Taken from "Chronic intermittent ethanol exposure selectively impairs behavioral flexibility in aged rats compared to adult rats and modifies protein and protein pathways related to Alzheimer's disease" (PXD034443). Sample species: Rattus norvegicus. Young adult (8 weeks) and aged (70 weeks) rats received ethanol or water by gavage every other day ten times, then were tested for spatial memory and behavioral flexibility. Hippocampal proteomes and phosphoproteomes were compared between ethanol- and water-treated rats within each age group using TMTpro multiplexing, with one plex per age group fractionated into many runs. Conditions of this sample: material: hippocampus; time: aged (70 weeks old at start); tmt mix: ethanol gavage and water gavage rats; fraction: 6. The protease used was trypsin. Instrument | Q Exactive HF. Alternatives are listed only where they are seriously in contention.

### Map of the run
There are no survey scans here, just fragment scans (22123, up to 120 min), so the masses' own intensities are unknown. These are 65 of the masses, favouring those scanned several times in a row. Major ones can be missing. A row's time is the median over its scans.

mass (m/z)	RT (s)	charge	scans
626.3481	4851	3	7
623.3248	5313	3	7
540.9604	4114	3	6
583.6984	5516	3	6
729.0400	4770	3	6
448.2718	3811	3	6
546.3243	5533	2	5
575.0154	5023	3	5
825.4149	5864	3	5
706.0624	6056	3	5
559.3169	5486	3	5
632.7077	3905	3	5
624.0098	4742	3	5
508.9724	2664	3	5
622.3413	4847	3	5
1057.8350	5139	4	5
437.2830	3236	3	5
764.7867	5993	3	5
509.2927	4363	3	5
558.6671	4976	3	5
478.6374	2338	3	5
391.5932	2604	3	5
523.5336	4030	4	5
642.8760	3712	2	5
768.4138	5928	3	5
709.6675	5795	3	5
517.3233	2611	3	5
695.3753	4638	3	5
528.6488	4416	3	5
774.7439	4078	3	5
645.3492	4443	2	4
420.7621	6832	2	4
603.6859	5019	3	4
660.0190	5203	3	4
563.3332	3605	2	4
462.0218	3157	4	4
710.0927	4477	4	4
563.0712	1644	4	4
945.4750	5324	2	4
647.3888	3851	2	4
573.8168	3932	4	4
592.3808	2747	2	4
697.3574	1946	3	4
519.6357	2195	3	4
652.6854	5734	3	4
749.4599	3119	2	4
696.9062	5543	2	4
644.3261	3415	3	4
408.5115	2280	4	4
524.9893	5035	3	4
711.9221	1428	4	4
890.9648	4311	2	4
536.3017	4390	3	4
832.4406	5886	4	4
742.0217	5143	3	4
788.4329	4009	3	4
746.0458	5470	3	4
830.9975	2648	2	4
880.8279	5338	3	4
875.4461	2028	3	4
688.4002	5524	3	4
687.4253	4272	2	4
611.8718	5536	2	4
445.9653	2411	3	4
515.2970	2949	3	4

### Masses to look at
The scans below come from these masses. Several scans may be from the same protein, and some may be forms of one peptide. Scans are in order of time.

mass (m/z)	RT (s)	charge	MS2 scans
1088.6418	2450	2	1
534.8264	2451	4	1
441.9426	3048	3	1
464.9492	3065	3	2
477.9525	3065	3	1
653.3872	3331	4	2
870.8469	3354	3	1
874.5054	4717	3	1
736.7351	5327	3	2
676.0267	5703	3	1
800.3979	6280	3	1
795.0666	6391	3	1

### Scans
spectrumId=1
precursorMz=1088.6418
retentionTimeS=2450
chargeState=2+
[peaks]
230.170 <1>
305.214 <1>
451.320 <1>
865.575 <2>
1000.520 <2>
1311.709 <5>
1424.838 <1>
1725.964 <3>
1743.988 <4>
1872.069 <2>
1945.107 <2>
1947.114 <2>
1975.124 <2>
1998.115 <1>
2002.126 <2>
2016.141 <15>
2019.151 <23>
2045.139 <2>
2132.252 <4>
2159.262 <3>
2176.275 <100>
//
Candidate: [TMTpro]-QK[TMTpro]PITPETAEK[TMTpro] with a sodium ion in place of a proton (+21.982 Da) (unlocalised) (confidence 0.40); alternatively something unlisted (confidence 0.60)
Peak labels: 451.32 [y1] | 1000.52 [y6] | 1311.71 [y9] | 865.58 [b2] | 1424.84 [b7] | 1725.96 [b10] | 2176.28 [prec] | 305.21 [cleaved tag]

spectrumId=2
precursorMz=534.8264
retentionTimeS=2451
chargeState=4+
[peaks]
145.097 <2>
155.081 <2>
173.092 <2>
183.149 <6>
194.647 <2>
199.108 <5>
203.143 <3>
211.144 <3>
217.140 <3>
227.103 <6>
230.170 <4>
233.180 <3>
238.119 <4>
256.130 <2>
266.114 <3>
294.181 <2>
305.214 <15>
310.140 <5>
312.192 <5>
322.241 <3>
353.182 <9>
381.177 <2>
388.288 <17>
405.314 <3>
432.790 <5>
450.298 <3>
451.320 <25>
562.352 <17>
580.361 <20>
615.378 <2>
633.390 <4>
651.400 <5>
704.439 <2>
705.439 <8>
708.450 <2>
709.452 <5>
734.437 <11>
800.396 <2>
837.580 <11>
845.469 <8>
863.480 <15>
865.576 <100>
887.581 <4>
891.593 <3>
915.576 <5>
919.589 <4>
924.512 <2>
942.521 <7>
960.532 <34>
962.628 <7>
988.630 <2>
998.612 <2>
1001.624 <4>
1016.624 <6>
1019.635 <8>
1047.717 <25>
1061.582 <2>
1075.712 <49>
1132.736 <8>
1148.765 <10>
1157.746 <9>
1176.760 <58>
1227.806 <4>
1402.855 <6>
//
Candidate: [TMTpro]-QK[TMTpro]PITPET[Dehydrated]AEK[TMTpro] (confidence 0.80); alternatively something unlisted (confidence 0.20)
Peak labels: 451.32 [y1] | 580.36 [y2] | 651.40 [y3] | 734.44 [y4] | 863.48 [y5] | 960.53 [y6] | 1061.58 [y7] | 865.58 [b2] | 962.63 [b3] | 1075.71 [b4] | 1176.76 [b5] | 1402.86 [b7] | 562.35 [y2-H2O] | 633.39 [y3-H2O] | 845.47 [y5-H2O] | 942.52 [y6-H2O] | 837.58 [a2] | 1047.72 [a4] | 1148.77 [a5] | 155.08 [int T[Dehydrated]A] | 183.15 [int PI-CO] | 199.11 [int TP] | 211.14 [int PI] | 227.10 [int PE] | 294.18 [int PIT-H2O] | 310.14 [int PET[Dehydrated]] | 312.19 [int PIT] | 381.18 [int PET[Dehydrated]A] | 305.21 [cleaved tag]

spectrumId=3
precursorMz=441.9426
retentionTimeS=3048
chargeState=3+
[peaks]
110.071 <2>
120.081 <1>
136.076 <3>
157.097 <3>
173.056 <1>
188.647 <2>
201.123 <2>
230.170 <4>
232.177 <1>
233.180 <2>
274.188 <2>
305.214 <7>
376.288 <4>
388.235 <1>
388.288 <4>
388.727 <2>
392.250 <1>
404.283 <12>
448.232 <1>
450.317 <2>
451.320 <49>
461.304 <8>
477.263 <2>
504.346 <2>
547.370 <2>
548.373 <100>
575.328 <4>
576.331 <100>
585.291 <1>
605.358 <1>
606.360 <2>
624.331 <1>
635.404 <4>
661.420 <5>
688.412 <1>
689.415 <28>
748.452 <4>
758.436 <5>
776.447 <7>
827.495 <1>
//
Candidate: [TMTpro]-VGDLSPK[TMTpro] (confidence 0.99)
Peak labels: 451.32 [y1] | 548.37 [y2] | 635.40 [y3] | 404.28 [b1] | 461.30 [b2] | 576.33 [b3] | 689.42 [b4] | 776.45 [b5] | 758.44 [b5-H2O] | 376.29 [a1] | 661.42 [a4] | 748.45 [a5] | 173.06 [int GD] | 201.12 [int LS] | 305.21 [cleaved tag]

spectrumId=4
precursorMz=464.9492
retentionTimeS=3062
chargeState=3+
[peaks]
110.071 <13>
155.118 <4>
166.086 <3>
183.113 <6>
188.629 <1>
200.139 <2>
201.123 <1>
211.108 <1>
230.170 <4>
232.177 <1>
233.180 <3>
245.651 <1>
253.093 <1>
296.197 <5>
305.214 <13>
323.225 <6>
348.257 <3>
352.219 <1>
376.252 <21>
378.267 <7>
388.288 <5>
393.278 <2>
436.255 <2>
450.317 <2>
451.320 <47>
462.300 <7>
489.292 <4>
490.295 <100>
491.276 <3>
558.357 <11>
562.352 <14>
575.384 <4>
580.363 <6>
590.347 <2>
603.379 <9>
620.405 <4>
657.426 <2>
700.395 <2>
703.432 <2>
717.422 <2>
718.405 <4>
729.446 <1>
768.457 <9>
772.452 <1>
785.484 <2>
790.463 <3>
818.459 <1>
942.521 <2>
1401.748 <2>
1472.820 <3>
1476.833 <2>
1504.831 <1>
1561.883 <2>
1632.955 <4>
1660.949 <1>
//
Candidate: [TMTpro]-ANIN[Ammonia-loss]IEK[TMTpro] (confidence 0.70); alternatively something unlisted (confidence 0.30)
Peak labels: 451.32 [y1] | 580.36 [y2] | 790.46 [y4] | 376.25 [b1] | 490.30 [b2] | 603.38 [b3] | 700.40 [b4] | 942.52 [b6] | 562.35 [y2-H2O] | 772.45 [y4-H2O] | 348.26 [a1] | 462.30 [a2] | 575.38 [a3] | 183.11 [int IN[Ammonia-loss]-CO] | 211.11 [int IN[Ammonia-loss]] | 305.21 [cleaved tag]

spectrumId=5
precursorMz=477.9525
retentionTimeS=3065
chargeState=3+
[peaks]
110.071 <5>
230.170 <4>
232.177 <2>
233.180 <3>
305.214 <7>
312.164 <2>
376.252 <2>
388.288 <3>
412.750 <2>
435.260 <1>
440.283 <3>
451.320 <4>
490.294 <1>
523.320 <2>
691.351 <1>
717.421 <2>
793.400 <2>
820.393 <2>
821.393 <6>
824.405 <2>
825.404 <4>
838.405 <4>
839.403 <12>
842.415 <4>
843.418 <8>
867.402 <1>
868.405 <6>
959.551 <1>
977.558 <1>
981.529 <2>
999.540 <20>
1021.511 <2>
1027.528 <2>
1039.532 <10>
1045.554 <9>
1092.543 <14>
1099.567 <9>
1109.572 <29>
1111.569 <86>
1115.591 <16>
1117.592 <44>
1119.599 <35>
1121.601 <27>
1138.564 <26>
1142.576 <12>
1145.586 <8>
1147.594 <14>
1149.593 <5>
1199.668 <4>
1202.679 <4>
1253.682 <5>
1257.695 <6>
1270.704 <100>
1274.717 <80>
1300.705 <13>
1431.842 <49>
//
Candidate: unknown

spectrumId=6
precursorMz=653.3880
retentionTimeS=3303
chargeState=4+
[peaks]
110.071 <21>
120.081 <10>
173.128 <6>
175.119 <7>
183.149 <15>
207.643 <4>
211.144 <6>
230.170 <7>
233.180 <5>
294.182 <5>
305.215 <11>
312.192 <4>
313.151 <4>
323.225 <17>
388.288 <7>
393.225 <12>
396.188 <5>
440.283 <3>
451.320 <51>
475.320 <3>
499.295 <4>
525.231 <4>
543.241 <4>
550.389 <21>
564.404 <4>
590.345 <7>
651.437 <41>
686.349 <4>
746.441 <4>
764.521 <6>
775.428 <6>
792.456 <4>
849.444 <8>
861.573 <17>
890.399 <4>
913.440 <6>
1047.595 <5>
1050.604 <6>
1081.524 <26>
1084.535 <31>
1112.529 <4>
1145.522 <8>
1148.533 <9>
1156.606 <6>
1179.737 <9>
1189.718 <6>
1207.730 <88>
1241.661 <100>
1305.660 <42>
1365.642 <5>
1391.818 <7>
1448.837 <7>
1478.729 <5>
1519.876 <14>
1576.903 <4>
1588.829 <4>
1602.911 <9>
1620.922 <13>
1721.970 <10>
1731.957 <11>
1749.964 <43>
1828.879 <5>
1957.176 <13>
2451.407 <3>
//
Candidate: [TMTpro]-GLN[Deamidated]GQK[TMTpro]PSGATEPITVK[TMTpro] (confidence 0.99)
Peak labels: 451.32 [y1] | 550.39 [y2] | 651.44 [y3] | 764.52 [y4] | 861.57 [y5] | 475.32 [b2] | 590.35 [b3] | 775.43 [b5] | 1207.73 [b6] | 1391.82 [b8] | 1448.84 [b9] | 1519.88 [b10] | 1620.92 [b11] | 1749.96 [b12] | 1189.72 [b6-H2O] | 1602.91 [b11-H2O] | 1731.96 [b12-H2O] | 1179.74 [a6] | 1721.97 [a12] | 183.15 [int PI-CO] | 211.14 [int PI] | 294.18 [int PIT-H2O] | 312.19 [int PIT] | 313.15 [int PSGA] | 543.24 [int PSGATE] | 305.22 [cleaved tag]

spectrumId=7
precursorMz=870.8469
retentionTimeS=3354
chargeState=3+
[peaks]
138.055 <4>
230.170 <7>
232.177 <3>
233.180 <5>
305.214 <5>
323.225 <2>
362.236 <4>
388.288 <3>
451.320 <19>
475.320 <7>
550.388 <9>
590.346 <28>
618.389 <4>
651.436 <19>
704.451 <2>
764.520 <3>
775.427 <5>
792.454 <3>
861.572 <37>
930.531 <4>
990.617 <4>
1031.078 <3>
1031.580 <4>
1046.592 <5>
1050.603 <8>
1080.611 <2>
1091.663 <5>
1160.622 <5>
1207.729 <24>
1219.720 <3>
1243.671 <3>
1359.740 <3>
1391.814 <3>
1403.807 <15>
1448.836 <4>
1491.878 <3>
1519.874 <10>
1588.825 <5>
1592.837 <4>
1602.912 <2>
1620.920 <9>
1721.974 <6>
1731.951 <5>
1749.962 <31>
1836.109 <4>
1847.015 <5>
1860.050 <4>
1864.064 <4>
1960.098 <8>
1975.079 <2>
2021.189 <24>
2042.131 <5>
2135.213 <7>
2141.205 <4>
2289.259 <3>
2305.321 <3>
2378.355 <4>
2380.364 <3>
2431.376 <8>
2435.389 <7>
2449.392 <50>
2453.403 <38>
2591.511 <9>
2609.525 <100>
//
The same neutral mass as scan 6, in a different charge state. Shared peaks include scan 6's b10, b11, b12, y1, y2, y3, y4 and y5.
Candidate: [TMTpro]-GLN[Deamidated]GQK[TMTpro]PSGATEPITVK[TMTpro] (confidence 0.99)
Peak labels: 451.32 [y1] | 550.39 [y2] | 651.44 [y3] | 764.52 [y4] | 861.57 [y5] | 990.62 [y6] | 1091.66 [y7] | 1219.72 [y9] | 1403.81 [y11] | 1836.11 [y12] | 2021.19 [y14] | 362.24 [b1] | 475.32 [b2] | 590.35 [b3] | 775.43 [b5] | 1207.73 [b6] | 1391.81 [b8] | 1448.84 [b9] | 1519.87 [b10] | 1620.92 [b11] | 1749.96 [b12] | 1847.02 [b13] | 1960.10 [b14] | 1031.08 [b15++] | 1080.61 [b16++] | 1602.91 [b11-H2O] | 1731.95 [b12-H2O] | 1491.88 [a10] | 1721.97 [a12] | 618.39 [int GQK[TMTpro]] | 305.21 [cleaved tag] | 1031.58 [b15++ 13C]

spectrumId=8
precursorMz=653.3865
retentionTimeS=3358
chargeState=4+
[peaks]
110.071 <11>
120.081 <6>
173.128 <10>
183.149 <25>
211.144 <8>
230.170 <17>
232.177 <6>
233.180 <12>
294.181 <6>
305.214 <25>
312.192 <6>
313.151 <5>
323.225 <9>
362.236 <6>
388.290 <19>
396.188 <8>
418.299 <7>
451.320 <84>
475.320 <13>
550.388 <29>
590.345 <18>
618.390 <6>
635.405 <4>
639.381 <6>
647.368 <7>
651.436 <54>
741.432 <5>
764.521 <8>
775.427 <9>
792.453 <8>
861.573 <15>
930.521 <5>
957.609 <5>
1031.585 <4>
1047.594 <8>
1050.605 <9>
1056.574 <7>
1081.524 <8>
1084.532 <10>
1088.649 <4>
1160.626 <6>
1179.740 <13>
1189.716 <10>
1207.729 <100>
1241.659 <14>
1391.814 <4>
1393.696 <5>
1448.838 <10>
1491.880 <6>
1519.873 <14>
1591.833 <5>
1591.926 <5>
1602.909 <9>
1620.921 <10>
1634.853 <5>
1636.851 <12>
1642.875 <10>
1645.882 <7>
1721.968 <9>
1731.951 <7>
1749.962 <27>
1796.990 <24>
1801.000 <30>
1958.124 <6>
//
The same neutral mass as scan 7, in a different charge state and at about the same time. The peaks in common include that scan's b10, b11, b12, y1, y2, y3, y4 and y5.
Candidate: [TMTpro]-GLN[Deamidated]GQK[TMTpro]PSGATEPITVK[TMTpro] (confidence 0.99)
Peak labels: 451.32 [y1] | 550.39 [y2] | 651.44 [y3] | 764.52 [y4] | 861.57 [y5] | 362.24 [b1] | 475.32 [b2] | 590.35 [b3] | 647.37 [b4] | 775.43 [b5] | 1207.73 [b6] | 1391.81 [b8] | 1448.84 [b9] | 1519.87 [b10] | 1620.92 [b11] | 1749.96 [b12] | 1189.72 [b6-H2O] | 1602.91 [b11-H2O] | 1731.95 [b12-H2O] | 1179.74 [a6] | 1491.88 [a10] | 1721.97 [a12] | 183.15 [int PI-CO] | 211.14 [int PI] | 294.18 [int PIT-H2O] | 312.19 [int PIT] | 313.15 [int PSGA] | 618.39 [int GQK[TMTpro]] | 305.21 [cleaved tag]

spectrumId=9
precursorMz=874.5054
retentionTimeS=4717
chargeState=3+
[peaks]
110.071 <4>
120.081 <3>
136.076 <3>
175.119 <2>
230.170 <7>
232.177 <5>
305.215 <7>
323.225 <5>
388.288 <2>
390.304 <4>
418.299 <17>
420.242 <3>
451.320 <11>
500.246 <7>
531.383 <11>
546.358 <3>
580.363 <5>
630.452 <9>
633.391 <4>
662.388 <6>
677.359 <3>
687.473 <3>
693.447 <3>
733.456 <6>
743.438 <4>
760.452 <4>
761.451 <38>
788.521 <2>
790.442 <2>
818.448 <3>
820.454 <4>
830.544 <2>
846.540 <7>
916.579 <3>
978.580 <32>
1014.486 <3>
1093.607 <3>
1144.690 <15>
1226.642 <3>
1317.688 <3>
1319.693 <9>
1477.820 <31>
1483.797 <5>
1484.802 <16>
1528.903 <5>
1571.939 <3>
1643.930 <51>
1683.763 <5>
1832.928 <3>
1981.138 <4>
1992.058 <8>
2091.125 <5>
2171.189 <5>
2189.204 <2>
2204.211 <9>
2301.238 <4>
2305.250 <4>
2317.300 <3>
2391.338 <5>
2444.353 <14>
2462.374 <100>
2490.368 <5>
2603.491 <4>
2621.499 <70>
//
Candidate: [TMTpro]-LLVGTQIDLRDDPSTIEK[TMTpro] (confidence 0.99)
Peak labels: 451.32 [y1] | 580.36 [y2] | 693.45 [y3] | 978.58 [y6] | 1093.61 [y7] | 1477.82 [y10] | 1992.06 [y15] | 2091.13 [y16] | 2204.21 [y17] | 418.30 [b1] | 531.38 [b2] | 630.45 [b3] | 687.47 [b4] | 788.52 [b5] | 916.58 [b6] | 1144.69 [b8] | 1528.90 [b11] | 1643.93 [b12] | 2171.19 [b17] | 390.30 [a1] | 2621.50 [prec] | 500.25 [int DLRD] | 305.22 [cleaved tag]

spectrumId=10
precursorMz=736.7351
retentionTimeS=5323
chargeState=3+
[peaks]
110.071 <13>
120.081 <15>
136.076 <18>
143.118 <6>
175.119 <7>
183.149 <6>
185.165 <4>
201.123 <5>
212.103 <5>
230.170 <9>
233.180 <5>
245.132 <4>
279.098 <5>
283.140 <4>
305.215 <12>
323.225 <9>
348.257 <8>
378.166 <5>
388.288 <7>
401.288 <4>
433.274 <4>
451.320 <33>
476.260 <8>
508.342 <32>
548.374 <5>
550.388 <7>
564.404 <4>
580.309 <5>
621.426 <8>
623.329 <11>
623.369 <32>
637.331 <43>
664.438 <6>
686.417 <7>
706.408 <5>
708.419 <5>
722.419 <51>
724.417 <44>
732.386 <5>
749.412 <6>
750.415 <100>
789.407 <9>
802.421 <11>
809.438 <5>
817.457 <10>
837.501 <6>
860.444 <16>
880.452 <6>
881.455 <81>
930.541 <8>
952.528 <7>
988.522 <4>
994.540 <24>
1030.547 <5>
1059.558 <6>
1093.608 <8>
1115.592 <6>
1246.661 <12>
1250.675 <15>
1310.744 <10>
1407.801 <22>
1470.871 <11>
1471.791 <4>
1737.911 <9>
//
Candidate: [TMTpro]-GAM[Oxidation]GIMLVYDITN[Deamidated]GK[TMTpro] (confidence 0.99)
Peak labels: 451.32 [y1] | 508.34 [y2] | 623.37 [y3] | 724.42 [y4] | 837.50 [y5] | 952.53 [y6] | 1115.59 [y7] | 433.27 [b2] | 580.31 [b3] | 637.33 [b4] | 750.42 [b5] | 881.46 [b6] | 994.54 [b7] | 1093.61 [b8] | 706.41 [y4-H2O] | 686.42 [b5-CH4SO] | 817.46 [b6-CH4SO] | 930.54 [b7-CH4SO] | 722.42 [a5] | 245.13 [int IM] | 279.10 [int YD] | 378.17 [int VYD] | 136.08 [immonium Y] | 305.22 [cleaved tag]

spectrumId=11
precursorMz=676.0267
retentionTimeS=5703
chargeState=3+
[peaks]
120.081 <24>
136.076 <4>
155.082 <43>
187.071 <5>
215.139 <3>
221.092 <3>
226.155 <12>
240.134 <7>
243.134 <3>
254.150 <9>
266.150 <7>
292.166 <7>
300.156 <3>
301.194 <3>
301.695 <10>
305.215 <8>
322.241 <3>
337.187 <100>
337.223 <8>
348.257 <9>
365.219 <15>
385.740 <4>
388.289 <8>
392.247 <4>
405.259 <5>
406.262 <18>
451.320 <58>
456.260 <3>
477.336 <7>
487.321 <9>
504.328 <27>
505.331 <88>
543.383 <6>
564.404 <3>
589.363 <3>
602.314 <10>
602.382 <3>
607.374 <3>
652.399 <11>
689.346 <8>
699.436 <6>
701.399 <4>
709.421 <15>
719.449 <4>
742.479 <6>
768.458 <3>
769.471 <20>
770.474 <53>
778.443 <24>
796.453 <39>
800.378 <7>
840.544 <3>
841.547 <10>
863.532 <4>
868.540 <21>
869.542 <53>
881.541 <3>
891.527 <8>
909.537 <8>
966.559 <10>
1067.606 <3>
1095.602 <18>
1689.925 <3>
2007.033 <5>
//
Candidate: [TMTpro]-SLFGSIGEIESC[Trioxidation]K[TMTpro] (confidence 0.90)
Peak labels: 451.32 [y1] | 602.31 [y2] | 689.35 [y3] | 392.25 [b1] | 505.33 [b2] | 652.40 [b3] | 709.42 [b4] | 796.45 [b5] | 909.54 [b6] | 966.56 [b7] | 1095.60 [b8] | 800.38 [y4-H2O] | 487.32 [b2-H2O] | 778.44 [b5-H2O] | 891.53 [b6-H2O] | 477.34 [a2] | 768.46 [a5] | 881.54 [a6] | 1067.61 [a8] | 300.16 [int IGE] | 120.08 [immonium F] | 305.22 [cleaved tag]

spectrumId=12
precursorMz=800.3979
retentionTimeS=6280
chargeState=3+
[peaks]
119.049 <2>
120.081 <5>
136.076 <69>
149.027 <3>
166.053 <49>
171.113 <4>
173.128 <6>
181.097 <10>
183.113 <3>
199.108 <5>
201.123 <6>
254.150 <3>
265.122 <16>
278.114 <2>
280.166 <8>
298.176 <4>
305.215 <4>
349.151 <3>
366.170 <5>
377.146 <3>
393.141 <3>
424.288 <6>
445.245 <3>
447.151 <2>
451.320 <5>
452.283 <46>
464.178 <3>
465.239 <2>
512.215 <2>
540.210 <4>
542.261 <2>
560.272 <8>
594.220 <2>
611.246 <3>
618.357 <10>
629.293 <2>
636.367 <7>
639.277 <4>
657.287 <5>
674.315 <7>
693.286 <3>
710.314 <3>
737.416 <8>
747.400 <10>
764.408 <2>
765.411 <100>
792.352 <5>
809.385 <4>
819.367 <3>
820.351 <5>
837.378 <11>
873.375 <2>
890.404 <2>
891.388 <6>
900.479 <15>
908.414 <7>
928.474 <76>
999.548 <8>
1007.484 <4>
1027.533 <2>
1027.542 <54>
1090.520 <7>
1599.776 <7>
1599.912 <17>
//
Candidate: [TMTpro]-FPSEYVPTVFDNYAVTVM[Oxidation] (confidence 0.99)
Peak labels: 166.05 [y1] | 265.12 [y2] | 366.17 [y3] | 465.24 [y4] | 452.28 [b1] | 636.37 [b3] | 765.41 [b4] | 928.47 [b5] | 1027.54 [b6] | 201.12 [y2-CH4SO] | 618.36 [b3-H2O] | 747.40 [b4-H2O] | 424.29 [a1] | 737.42 [a4] | 900.48 [a5] | 999.55 [a6] | 171.11 [int AV] | 181.10 [int PT-H2O] | 199.11 [int PT] | 278.11 [int NY] | 280.17 [int VPT-H2O] | 298.18 [int VPT] | 349.15 [int NYA] | 377.15 [int FDN] | 393.14 [int DNY] | 445.25 [int PTVF] | 464.18 [int DNYA] | 540.21 [int FDNY] | 560.27 [int PTVFD] | 674.32 [int PTVFDN] | 120.08 [immonium F] | 136.08 [immonium Y] | 305.22 [cleaved tag]

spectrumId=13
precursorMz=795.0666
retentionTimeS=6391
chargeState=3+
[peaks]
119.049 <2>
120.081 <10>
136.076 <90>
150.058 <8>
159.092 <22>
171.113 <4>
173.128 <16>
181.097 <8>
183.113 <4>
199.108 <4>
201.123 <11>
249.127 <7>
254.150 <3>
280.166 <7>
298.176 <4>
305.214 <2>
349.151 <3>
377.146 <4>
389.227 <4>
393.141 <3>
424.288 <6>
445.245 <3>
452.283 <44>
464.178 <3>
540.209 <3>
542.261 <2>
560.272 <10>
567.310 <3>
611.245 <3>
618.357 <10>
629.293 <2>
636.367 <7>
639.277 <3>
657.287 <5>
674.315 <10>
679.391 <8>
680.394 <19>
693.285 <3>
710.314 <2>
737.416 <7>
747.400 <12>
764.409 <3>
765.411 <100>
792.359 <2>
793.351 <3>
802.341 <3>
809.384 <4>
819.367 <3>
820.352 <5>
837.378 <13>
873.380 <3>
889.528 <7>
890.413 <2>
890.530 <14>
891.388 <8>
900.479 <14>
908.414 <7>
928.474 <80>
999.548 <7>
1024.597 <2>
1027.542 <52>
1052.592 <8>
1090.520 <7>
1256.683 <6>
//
Relative to scan 12, this peptide measures about 15.99 Da lighter. Recurring here: that scan's b1, b3, b4, b5 and b6. Moved by the same mass: scan 12's y1 to 150.06, y2 to 249.13.
Candidate: [TMTpro]-FPSEYVPTVFDNYAVTVM (confidence 0.90)
Peak labels: 150.06 [y1] | 249.13 [y2] | 452.28 [b1] | 636.37 [b3] | 765.41 [b4] | 928.47 [b5] | 1027.54 [b6] | 618.36 [b3-H2O] | 747.40 [b4-H2O] | 424.29 [a1] | 737.42 [a4] | 900.48 [a5] | 999.55 [a6] | 171.11 [int AV] | 173.13 [int TV-CO] | 181.10 [int PT-H2O] | 183.11 [int TV-H2O] | 199.11 [int PT] | 201.12 [int TV] | 280.17 [int VPT-H2O] | 298.18 [int VPT] | 349.15 [int NYA] | 377.15 [int FDN] | 393.14 [int DNY] | 445.25 [int PTVF] | 464.18 [int DNYA] | 540.21 [int FDNY] | 560.27 [int PTVFD] | 674.32 [int PTVFDN] | 120.08 [immonium F] | 136.08 [immonium Y] | 305.21 [cleaved tag]

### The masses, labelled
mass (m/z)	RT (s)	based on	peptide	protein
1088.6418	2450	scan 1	[TMTpro]-QK[TMTpro]PITPETAEK[TMTpro] with a sodium ion in place of a proton (+21.982 Da) (unlocalised) (only a guess)	Cdc42, if the peptide is right
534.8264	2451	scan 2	[TMTpro]-QK[TMTpro]PITPET[Dehydrated]AEK[TMTpro] (uncertain)	Cdc42, if the peptide is right
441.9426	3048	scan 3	[TMTpro]-VGDLSPK[TMTpro]	Sec14l2 (or a close relative)
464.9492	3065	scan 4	[TMTpro]-ANIN[Ammonia-loss]IEK[TMTpro] (uncertain)	Rab10, if the peptide is right
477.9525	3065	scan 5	unlabelled	-
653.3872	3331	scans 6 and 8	[TMTpro]-GLN[Deamidated]GQK[TMTpro]PSGATEPITVK[TMTpro]	Elavl4
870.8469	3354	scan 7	[TMTpro]-GLN[Deamidated]GQK[TMTpro]PSGATEPITVK[TMTpro]	Elavl4
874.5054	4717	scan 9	[TMTpro]-LLVGTQIDLRDDPSTIEK[TMTpro]	Cdc42
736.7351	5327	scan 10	[TMTpro]-GAM[Oxidation]GIMLVYDITN[Deamidated]GK[TMTpro]	Rab10
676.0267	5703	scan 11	[TMTpro]-SLFGSIGEIESC[Trioxidation]K[TMTpro]	Elavl4 (or a close relative)
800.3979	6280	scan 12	[TMTpro]-FPSEYVPTVFDNYAVTVM[Oxidation]	Cdc42
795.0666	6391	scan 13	[TMTpro]-FPSEYVPTVFDNYAVTVM	Cdc42

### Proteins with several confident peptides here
- Scans 6, 7, 8 and 11: 2 peptides of ELAV-like protein 4 (Elavl4, O09032). These scans cover residues 69-81 and 197-213 of its 385 residues. 1 of the peptides could also come from a close relative.
- Scans 9, 12 and 13: 2 peptides of Cell division control protein 42 homolog (Cdc42, Q8CFN2). These scans cover residues 28-45 and 111-128 of its 191 residues. Scans 1 and 2 may belong here too.